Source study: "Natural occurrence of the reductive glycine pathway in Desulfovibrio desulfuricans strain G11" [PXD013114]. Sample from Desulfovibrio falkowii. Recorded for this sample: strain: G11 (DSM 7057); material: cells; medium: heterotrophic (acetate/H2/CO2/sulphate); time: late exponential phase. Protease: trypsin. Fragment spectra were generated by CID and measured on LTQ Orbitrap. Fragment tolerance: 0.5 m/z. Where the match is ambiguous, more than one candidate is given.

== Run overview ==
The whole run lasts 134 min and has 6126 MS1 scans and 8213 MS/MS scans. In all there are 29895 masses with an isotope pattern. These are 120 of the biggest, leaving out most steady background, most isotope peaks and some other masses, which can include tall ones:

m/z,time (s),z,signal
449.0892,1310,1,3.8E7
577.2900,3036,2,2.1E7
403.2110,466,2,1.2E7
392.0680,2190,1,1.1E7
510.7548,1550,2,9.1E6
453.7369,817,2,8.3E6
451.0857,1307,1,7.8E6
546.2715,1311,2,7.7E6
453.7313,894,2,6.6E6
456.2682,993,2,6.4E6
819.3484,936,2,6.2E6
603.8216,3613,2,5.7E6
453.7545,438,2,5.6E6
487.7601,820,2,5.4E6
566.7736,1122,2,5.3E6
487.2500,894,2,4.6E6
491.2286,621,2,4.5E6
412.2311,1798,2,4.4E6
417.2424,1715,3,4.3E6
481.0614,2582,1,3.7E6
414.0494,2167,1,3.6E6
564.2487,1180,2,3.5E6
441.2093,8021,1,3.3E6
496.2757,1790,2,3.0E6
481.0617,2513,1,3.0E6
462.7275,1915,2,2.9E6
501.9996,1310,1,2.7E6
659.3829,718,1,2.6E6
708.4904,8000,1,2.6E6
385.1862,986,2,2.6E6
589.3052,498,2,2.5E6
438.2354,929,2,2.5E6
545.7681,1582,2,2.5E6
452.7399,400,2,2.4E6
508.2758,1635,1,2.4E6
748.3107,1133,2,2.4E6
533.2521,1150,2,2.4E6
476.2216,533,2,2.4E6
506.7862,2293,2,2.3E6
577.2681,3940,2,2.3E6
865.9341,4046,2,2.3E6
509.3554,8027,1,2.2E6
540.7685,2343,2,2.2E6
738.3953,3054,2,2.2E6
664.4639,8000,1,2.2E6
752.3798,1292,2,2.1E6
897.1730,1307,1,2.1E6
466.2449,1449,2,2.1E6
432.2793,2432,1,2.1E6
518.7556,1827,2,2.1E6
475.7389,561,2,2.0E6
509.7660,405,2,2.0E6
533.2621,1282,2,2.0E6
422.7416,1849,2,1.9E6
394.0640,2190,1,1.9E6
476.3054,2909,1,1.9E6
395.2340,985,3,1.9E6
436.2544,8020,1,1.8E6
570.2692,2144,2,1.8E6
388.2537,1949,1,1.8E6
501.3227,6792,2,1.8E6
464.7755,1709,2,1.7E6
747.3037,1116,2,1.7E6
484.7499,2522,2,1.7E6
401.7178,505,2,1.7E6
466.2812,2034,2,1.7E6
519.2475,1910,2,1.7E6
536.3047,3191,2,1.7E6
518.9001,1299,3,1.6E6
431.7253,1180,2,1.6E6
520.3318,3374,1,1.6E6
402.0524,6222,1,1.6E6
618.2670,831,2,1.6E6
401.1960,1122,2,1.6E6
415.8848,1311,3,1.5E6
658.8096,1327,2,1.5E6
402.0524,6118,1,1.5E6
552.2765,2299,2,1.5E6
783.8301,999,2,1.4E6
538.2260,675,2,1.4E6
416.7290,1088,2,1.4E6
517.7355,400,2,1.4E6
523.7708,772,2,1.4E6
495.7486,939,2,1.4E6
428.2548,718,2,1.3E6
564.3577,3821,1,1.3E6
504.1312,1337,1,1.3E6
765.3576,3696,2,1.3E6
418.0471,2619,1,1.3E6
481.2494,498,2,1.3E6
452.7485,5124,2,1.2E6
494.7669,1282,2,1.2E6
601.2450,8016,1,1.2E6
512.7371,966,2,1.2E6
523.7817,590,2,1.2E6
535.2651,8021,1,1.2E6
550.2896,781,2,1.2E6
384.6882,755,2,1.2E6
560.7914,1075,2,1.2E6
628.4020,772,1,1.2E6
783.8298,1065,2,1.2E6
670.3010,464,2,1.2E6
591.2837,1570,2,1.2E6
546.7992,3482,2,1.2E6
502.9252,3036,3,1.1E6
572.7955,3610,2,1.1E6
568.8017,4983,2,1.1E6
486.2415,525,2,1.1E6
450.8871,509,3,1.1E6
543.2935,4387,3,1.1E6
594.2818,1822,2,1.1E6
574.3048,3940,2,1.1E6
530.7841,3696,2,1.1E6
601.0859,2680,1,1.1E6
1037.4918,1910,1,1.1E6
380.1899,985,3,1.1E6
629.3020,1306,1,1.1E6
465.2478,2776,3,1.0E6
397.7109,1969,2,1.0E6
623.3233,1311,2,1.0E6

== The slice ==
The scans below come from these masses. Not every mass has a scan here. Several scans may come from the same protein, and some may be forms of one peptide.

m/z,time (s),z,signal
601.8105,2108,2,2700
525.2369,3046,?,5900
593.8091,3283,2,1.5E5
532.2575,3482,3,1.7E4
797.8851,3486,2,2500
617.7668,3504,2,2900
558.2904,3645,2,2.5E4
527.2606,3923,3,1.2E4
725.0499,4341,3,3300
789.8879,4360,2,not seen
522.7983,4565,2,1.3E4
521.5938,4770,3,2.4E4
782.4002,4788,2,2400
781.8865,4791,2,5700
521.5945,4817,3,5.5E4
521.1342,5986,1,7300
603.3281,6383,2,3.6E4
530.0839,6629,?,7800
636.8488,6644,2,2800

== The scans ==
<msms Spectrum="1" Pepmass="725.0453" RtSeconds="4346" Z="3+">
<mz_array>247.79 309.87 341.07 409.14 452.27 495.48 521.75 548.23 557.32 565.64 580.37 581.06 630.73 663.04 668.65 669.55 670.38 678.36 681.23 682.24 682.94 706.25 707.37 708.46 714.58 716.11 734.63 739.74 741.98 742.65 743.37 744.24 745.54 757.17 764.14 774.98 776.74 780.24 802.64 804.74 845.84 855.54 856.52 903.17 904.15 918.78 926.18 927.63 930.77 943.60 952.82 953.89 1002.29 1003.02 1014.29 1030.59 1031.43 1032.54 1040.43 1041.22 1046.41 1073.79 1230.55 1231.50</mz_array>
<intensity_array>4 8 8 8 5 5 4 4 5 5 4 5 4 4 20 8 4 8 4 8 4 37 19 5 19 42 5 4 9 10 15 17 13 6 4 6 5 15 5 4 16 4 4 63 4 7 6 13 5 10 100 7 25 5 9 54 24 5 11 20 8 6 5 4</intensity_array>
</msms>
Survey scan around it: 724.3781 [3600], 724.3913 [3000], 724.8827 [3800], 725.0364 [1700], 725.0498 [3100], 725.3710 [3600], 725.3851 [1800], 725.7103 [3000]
Peptide call: IGVVDMQTVATQSEPAEAAKK
Est. probability: 0.99
Protein: OmpH family outer membrane protein (Defa_19270, A0ABQ0E9G0)
Labelled peaks: y11++ 580.37 | y19+++ 668.65 | y7 714.58 | y14++ 716.11 | b7 743.37 | y15++ 780.24 | y16++ 845.84 | y17++ 903.17 | b9 943.60 | y18++ 952.82 | y19++ 1002.29 | b20++ 1014.29 | y20++ 1030.59 | y12 1230.55 | y12 13C 1231.50

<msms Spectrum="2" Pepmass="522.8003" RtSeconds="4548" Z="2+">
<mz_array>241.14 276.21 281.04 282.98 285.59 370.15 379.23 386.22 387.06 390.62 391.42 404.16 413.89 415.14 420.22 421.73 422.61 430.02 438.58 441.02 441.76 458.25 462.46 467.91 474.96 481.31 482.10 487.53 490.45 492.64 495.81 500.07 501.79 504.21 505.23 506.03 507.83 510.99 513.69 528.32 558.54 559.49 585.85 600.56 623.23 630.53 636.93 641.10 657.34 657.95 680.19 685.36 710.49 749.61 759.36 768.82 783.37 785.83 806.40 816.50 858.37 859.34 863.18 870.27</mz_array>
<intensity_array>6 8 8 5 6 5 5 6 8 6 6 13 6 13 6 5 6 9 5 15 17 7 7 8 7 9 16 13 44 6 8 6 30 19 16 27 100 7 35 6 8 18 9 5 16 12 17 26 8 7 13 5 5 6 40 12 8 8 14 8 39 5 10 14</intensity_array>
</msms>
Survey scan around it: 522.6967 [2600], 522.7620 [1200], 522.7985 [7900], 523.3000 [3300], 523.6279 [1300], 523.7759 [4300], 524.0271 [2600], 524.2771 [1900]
Peptide call: SVVELLQEK
Est. probability: 0.98
Protein: Hydrogenase iron-sulfur subunit (Defa_00850, A0ABQ0E4M4)
Labelled peaks: y2 276.21 | y3-H2O 386.22 | y3 404.16 | b4 415.14 | prec-H2O++ 513.69 | b5 528.32 | b6-H2O 623.23 | y6 759.36 | y7 858.37 | y7 13C 859.34

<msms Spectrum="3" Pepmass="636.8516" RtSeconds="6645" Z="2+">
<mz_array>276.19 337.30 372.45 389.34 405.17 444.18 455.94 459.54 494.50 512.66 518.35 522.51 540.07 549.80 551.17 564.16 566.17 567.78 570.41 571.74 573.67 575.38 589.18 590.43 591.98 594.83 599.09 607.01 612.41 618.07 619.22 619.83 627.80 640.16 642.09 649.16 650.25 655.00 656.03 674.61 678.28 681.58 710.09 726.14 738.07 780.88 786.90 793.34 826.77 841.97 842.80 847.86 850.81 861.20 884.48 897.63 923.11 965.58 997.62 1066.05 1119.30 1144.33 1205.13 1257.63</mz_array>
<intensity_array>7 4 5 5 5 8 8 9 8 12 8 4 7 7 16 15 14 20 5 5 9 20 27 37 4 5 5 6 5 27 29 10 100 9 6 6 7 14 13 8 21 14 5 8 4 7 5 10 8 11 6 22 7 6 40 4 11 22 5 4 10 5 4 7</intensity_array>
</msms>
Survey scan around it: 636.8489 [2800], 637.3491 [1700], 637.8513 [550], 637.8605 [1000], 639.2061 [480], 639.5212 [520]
Peptide call: QFLPVLGIDDR
Est. probability: 0.99
Protein: Hydrogenase iron-sulfur subunit (Defa_00850, A0ABQ0E4M4)
Labelled peaks: b2 276.19 | b3 389.34 | y3 405.17 | y4 518.35 | y5 575.38 | prec-H2O++ 627.80 | y8 884.48 | b9-H2O 965.58 | y9 997.62

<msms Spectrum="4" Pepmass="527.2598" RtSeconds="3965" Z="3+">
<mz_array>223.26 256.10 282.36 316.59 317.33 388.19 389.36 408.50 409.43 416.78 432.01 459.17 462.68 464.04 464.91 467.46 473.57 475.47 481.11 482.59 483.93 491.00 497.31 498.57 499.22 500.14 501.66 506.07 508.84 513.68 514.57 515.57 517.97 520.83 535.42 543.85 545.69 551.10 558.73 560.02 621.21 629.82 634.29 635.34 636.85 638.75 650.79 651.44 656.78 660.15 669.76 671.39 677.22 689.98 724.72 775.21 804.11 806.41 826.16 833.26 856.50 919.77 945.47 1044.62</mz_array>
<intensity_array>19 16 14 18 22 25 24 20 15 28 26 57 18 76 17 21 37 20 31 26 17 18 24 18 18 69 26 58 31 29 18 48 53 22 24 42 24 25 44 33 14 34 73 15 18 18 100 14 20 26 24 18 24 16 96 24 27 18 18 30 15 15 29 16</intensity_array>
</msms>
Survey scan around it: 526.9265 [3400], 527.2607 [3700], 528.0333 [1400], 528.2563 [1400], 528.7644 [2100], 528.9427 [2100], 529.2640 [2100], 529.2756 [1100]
Peptide call: MM(ox)GKPVDGLVAGMEK picked at isotope +1
Est. probability: 0.80
Alternative assignments: M(ox)MGKPVDGLVAGMEK picked at isotope +1 (confidence 0.15)
The doubt is over which residue is modified.
Protein: Cytochrome c domain-containing protein (Defa_08780, A0ABQ0E710)
Labelled peaks under the best match: b7++ 388.19 | b8++ 416.78 | y4 or b4 464.04 | b9++ 473.57 | prec-H2O+++ 520.83 | y11++ or b11++ 558.73 | y6 634.29 | y6 13C 635.34 | y13++ 650.79 | b6 660.15 | y14++ 724.72 | b7 775.21 | b9 945.47

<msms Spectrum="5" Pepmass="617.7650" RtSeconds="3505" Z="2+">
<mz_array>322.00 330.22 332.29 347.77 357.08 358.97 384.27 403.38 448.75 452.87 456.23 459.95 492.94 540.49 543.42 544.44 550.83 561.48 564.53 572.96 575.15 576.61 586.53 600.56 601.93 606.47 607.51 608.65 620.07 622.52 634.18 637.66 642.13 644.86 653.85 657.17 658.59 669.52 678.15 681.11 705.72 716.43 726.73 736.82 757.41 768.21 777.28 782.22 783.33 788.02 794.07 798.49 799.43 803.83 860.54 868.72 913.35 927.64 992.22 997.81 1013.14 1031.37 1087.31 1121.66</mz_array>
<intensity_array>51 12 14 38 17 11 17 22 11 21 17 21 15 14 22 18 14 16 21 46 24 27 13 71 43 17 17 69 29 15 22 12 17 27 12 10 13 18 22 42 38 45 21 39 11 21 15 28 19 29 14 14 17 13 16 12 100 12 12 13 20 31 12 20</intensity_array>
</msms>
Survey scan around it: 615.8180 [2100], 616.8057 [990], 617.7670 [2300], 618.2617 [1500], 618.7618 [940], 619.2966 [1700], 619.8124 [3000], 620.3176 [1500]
Peptide call: FC(pam)MTDYAQGK
Est. probability: 0.99
Protein: Hydrogenase iron-sulfur subunit (Defa_00850, A0ABQ0E4M4)
Labelled peaks: b2 322.00 | b3 452.87 | prec-H2O++ 608.65 | y6 681.11 | y7 782.22 | y7 13C 783.33 | y8 913.35 | b8 1031.37 | y9 1087.31

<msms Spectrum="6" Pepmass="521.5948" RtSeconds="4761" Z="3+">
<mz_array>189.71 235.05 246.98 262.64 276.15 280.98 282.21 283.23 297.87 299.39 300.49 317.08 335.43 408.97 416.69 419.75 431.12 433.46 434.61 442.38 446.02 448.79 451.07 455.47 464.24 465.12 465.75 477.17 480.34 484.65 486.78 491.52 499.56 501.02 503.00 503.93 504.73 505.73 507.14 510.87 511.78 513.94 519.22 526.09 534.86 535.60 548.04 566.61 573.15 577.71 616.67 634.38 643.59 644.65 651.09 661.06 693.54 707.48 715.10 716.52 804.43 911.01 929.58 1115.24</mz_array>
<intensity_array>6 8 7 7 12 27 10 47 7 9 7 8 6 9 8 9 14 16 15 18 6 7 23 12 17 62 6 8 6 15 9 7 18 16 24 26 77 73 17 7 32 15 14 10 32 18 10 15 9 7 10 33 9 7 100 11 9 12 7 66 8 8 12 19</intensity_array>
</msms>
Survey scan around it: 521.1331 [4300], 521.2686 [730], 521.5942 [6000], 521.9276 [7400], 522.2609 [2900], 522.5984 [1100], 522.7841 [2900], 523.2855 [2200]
Peptide call: MMGKPVDGLVAGMEK
Est. probability: 0.99
Protein: Cytochrome c domain-containing protein (Defa_08780, A0ABQ0E710)
Labelled peaks: a2 235.05 | y2 276.15 | b8++ 408.97 | b4-NH3 431.12 | y4 464.24 | b9++ 465.12 | y10-H2O++ 501.02 | y6 634.38 | y13++ 651.09 | y14-H2O++ 707.48 | y14++ 716.52 | y8 804.43 | b9 929.58

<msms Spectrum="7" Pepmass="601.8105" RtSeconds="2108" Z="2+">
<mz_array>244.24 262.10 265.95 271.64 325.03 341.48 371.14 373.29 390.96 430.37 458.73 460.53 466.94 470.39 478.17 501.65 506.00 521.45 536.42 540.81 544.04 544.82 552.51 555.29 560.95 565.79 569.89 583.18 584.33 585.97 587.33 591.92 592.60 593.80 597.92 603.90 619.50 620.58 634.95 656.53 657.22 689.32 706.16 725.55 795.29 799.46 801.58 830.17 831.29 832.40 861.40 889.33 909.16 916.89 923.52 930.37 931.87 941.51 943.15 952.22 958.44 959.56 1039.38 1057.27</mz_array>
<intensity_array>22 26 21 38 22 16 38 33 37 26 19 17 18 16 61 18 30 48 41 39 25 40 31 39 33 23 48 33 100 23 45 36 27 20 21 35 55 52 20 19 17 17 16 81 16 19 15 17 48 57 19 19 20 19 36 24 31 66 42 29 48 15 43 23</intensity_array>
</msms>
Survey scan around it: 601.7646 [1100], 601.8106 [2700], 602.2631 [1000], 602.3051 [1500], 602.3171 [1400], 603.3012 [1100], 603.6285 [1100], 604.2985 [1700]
Peptide call: NM(ox)ESPTGPLIK
Est. probability: 0.98
Protein: Cytochrome c domain-containing protein (Defa_08780, A0ABQ0E710)
Labelled peaks: b2-H2O 244.24 | b2 262.10 | y3 373.29 | b3 390.96 | y4 470.39 | b4 478.17 | y10++ 544.82 | y7 725.55 | b8 830.17 | y9 941.51

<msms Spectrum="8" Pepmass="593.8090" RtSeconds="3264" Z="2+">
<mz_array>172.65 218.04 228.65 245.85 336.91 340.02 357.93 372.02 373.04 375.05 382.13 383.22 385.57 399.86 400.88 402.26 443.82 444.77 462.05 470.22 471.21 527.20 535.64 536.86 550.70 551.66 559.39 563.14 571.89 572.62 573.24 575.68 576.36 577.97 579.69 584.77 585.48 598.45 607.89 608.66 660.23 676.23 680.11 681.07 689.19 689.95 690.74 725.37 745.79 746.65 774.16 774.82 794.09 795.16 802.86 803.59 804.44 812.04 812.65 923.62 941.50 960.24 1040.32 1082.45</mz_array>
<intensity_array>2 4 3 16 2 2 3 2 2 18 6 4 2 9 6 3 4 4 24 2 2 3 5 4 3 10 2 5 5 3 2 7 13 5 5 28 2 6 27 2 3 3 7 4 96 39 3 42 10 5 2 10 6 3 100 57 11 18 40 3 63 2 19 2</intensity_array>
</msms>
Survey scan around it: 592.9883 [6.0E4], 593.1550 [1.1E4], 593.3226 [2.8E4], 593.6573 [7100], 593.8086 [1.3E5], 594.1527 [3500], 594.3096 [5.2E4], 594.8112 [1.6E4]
Relative to scan 7, this peptide measures about 16.00 Da lighter. Recurring here: that scan's y3, y4, y7 and y9. Moved by the same mass: that scan's b2 to 245.85, b3 to 375.05, b4 to 462.05.
Peptide call: NMESPTGPLIK
Est. probability: 0.99
Protein: Cytochrome c domain-containing protein (Defa_08780, A0ABQ0E710)
Labelled peaks: a2 218.04 | b2 245.85 | b3-NH3 357.93 | y3 373.04 | b3 375.05 | b4 462.05 | y4 470.22 | y5 527.20 | prec-H2O++ 584.77 | b6 660.23 | y7 725.37 | y8 812.65 | y9 941.50 | b10 1040.32

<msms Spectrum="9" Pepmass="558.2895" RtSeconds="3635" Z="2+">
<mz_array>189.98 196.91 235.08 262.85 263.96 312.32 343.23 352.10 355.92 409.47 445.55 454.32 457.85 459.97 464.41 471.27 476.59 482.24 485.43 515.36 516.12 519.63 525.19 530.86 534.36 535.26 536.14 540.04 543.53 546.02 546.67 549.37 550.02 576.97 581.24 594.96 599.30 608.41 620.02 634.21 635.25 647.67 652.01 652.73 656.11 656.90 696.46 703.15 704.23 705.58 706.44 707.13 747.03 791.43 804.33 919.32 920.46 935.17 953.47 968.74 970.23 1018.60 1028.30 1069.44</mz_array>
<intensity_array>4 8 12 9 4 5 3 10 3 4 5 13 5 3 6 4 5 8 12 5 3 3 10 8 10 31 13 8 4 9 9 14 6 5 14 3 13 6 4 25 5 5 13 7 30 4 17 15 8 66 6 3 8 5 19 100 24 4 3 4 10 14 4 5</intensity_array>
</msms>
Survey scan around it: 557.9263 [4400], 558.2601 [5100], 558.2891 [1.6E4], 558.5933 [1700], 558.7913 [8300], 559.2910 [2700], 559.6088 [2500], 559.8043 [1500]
Relative to scan 6, the neutral mass is about 447.20 Da lighter. The peaks in common include scan 6's y6 and y8. Moved by the same mass: scan 6's b9 to 482.24 (b5 here).
Peptide call: PVDGLVAGMEK
Est. probability: 0.99
Protein: Cytochrome c domain-containing protein (Defa_08780, A0ABQ0E710)
Labelled peaks: b2 196.91 | b4-NH3 352.10 | b5 482.24 | y5 535.26 | y5 13C 536.14 | prec-H2O++ 549.37 | b6 581.24 | y6 634.21 | y6 13C 635.25 | y8 804.33 | y9 919.32 | y9 13C 920.46 | y10 1018.60

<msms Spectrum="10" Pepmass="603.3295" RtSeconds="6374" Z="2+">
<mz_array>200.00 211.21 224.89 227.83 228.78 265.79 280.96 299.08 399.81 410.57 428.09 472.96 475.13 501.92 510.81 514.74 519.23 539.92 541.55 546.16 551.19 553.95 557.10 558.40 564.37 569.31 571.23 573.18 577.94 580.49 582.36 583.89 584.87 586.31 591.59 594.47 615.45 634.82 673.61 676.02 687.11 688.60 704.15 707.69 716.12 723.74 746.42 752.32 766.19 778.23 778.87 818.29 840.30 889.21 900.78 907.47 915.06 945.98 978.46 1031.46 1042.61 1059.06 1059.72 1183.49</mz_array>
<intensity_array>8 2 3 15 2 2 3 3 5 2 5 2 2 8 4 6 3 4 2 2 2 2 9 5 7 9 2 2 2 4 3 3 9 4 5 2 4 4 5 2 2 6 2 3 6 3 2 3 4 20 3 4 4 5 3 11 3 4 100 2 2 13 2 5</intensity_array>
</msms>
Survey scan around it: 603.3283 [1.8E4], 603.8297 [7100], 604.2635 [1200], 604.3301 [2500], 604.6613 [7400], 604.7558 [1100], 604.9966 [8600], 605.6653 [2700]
Peptide call: NIAEYLNQLK
Est. probability: 0.99
Protein: Cytochrome c domain-containing protein (Defa_08780, A0ABQ0E710)
Labelled peaks: a2 200.00 | b2 227.83 | b3-H2O 280.96 | b3 299.08 | b4 428.09 | y4 501.92 | y9++ 546.16 | b5-H2O 573.18 | b6-NH3 687.11 | b6 704.15 | y6 778.23 | b7 818.29 | y7-H2O 889.21 | y7 907.47 | y8 978.46 | b9 1059.06

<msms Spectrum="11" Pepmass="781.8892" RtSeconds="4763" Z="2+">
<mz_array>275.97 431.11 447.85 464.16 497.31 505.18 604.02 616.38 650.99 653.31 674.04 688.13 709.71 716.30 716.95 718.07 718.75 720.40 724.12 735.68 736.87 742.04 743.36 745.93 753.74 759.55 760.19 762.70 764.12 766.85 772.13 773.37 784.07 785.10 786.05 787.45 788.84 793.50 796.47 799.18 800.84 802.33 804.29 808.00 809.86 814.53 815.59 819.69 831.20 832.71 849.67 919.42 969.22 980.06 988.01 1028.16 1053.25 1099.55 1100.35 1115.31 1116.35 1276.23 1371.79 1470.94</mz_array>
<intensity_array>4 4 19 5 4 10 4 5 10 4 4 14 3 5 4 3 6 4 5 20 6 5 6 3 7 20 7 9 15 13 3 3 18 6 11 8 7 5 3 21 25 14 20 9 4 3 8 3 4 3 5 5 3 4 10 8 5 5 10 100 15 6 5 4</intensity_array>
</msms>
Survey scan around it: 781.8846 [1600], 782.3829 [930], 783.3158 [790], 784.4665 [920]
The same neutral mass as scan 6, in a different charge state and at about the same time. Shared peaks include scan 6's y2, y4, y8, y13++ and y14++.
Peptide call: MMGKPVDGLVAGMEK
Est. probability: 0.99
Protein: Cytochrome c domain-containing protein (Defa_08780, A0ABQ0E710)
Labelled peaks: y2 275.97 | b4-NH3 431.11 | b4 447.85 | y4 464.16 | y13++ 650.99 | y14++ 716.30 | b7-NH3 742.04 | b8-NH3 799.18 | y8 804.29 | y9 919.42 | b10 1028.16 | y11 1115.31 | y11 13C 1116.35

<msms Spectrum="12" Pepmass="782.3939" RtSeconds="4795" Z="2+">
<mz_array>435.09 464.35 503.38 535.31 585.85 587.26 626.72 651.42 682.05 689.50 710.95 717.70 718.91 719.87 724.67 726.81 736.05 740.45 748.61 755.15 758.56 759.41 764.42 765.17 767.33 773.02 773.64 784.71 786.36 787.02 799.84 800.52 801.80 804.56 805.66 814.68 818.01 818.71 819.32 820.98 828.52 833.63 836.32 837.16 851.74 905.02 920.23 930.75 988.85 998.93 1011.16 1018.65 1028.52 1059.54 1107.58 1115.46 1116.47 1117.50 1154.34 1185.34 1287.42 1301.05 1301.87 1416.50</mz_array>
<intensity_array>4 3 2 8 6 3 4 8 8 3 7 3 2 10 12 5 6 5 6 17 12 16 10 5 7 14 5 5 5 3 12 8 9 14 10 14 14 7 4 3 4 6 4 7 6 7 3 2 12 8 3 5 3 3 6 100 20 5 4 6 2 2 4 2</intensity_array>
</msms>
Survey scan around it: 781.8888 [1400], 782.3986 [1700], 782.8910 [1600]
Peptide call: MMGKPVDGLVAGMEK picked at isotope +1
Est. probability: 0.99
Protein: Cytochrome c domain-containing protein (Defa_08780, A0ABQ0E710)
Labelled peaks: y4 464.35 | y5 535.31 | b7 759.41 | prec-H2O++ 773.02 | y8-H2O 786.36 | y8 804.56 | y10 1018.65 | b10 1028.52 | y11 1115.46 | y11 13C 1116.47

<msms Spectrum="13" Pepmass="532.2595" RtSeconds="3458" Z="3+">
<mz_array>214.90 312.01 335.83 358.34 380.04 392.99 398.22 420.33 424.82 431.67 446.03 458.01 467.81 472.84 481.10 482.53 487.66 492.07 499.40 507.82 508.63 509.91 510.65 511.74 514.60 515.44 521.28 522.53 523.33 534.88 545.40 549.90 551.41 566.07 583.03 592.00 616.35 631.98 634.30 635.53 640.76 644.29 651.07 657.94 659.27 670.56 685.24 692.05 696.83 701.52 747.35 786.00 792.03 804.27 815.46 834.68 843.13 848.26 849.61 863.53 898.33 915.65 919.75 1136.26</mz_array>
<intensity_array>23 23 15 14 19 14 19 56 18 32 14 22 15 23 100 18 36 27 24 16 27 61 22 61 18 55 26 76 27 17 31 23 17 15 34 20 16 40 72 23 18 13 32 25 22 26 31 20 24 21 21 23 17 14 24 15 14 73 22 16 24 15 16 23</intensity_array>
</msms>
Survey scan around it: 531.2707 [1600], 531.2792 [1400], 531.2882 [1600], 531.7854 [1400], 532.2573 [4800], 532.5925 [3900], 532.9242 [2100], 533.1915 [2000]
Relative to scan 6, this peptide measures about 31.99 Da heavier. Recurring here: that scan's y6, y8 and y13++. Shifted by that mass, divided by the ion's charge: scan 6's b8++ to 424.82, b9++ to 481.10.
Peptide call: M(ox)M(ox)GKPVDGLVAGMEK
Est. probability: 0.98
Protein: Cytochrome c domain-containing protein (Defa_08780, A0ABQ0E710)
Labelled peaks: b8++ 424.82 | b9++ 481.10 | y10++ 509.91 | y6-H2O 616.35 | y6 634.30 | y13++ 651.07 | b6-NH3 659.27 | y7 747.35 | y8 804.27 | b8 848.26

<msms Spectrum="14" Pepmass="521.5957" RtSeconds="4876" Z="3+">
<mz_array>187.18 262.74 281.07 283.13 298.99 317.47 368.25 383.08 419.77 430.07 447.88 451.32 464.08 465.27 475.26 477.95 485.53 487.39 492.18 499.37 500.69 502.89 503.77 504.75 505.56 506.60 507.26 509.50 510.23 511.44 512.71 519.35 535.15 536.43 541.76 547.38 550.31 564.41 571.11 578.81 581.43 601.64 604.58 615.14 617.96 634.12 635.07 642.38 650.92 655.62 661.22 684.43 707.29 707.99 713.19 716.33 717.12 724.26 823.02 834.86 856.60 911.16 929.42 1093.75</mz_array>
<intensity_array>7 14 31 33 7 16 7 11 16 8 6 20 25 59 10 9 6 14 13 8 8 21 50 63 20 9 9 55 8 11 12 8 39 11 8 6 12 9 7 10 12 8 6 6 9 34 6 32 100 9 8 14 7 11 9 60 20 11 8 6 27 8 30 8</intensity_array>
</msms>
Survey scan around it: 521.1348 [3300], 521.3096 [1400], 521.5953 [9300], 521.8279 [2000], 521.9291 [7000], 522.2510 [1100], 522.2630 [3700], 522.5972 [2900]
Same neutral mass as scan 11, in a different charge state, but 2 min later. The peaks in common include scan 11's y4, y13++ and y14++.
Peptide call: MMGKPVDGLVAGMEK
Est. probability: 0.99
Protein: Cytochrome c domain-containing protein (Defa_08780, A0ABQ0E710)
Labelled peaks: b4-H2O 430.07 | y9-H2O++ 451.32 | y4 464.08 | b9++ 465.27 | y14+++ 477.95 | y10-H2O++ 500.69 | y10++ 509.50 | y5 535.15 | b11++ 550.31 | b12++ 578.81 | y6 634.12 | y6 13C 635.07 | y13++ 650.92 | y14-H2O++ 707.29 | y14++ 716.33 | b9 929.42

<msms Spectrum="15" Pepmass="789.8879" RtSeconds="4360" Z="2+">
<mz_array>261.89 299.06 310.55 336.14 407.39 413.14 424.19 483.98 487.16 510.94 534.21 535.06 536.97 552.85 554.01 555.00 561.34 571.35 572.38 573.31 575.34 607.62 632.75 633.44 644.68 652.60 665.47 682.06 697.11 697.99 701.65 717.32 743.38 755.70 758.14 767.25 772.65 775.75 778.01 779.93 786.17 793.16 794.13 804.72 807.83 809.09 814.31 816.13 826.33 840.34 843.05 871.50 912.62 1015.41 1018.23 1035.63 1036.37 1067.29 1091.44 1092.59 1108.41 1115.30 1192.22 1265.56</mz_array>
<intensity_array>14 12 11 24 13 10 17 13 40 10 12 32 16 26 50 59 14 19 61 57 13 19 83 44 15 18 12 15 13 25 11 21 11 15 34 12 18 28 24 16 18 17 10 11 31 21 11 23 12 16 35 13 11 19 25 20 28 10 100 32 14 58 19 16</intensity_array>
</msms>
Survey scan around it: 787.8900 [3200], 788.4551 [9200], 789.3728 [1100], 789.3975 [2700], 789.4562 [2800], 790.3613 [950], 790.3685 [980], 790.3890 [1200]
Peptide call: M(ox)MGKPVDGLVAGMEK
Est. probability: 0.85
Alternative assignments: MM(ox)GKPVDGLVAGMEK (confidence 0.10)
The doubt is over which residue is modified.
Protein: Cytochrome c domain-containing protein (Defa_08780, A0ABQ0E710)
Labelled peaks under the best match: b3 336.14 | y5 535.06 | b7-NH3 758.14 | b8-H2O 814.31 | y10 1018.23 | y11 1115.30

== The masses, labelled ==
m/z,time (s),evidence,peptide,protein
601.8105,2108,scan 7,NM(ox)ESPTGPLIK,Cytochrome c domain-containing protein (A0ABQ0E710)
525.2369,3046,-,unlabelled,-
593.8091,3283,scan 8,NMESPTGPLIK,Cytochrome c domain-containing protein (A0ABQ0E710)
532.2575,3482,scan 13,M(ox)M(ox)GKPVDGLVAGMEK,Cytochrome c domain-containing protein (A0ABQ0E710)
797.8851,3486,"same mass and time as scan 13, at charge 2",M(ox)M(ox)GKPVDGLVAGMEK,Cytochrome c domain-containing protein (A0ABQ0E710)
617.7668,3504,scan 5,FC(pam)MTDYAQGK,Hydrogenase iron-sulfur subunit (A0ABQ0E4M4)
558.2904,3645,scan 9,PVDGLVAGMEK,Cytochrome c domain-containing protein (A0ABQ0E710)
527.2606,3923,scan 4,MM(ox)GKPVDGLVAGMEK picked at isotope +1 (site uncertain),Cytochrome c domain-containing protein (A0ABQ0E710)
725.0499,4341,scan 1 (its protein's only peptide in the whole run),IGVVDMQTVATQSEPAEAAKK,OmpH family outer membrane protein (A0ABQ0E9G0) (rests on one peptide)
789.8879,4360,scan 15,M(ox)MGKPVDGLVAGMEK (site uncertain),Cytochrome c domain-containing protein (A0ABQ0E710)
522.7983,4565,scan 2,SVVELLQEK,Hydrogenase iron-sulfur subunit (A0ABQ0E4M4)
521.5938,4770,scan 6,MMGKPVDGLVAGMEK,Cytochrome c domain-containing protein (A0ABQ0E710)
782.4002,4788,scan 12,MMGKPVDGLVAGMEK picked at isotope +1,Cytochrome c domain-containing protein (A0ABQ0E710)
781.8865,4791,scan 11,MMGKPVDGLVAGMEK,Cytochrome c domain-containing protein (A0ABQ0E710)
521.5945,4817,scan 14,MMGKPVDGLVAGMEK,Cytochrome c domain-containing protein (A0ABQ0E710)
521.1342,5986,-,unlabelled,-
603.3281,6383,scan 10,NIAEYLNQLK,Cytochrome c domain-containing protein (A0ABQ0E710)
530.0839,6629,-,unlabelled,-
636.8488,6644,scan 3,QFLPVLGIDDR,Hydrogenase iron-sulfur subunit (A0ABQ0E4M4)

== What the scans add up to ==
- Scans 2, 3 and 5: 3 peptides of Hydrogenase iron-sulfur subunit (Defa_00850, A0ABQ0E4M4). These scans cover residues 93-103, 242-250 and 304-313 of its 482 residues.
- Scans 4, 6, 7, 8, 9, 10, 11, 12, 13, 14 and 15: 4 peptides of Cytochrome c domain-containing protein (Defa_08780, A0ABQ0E710). These scans cover residues 52-66, 69-79 and 94-103 of its 103 residues.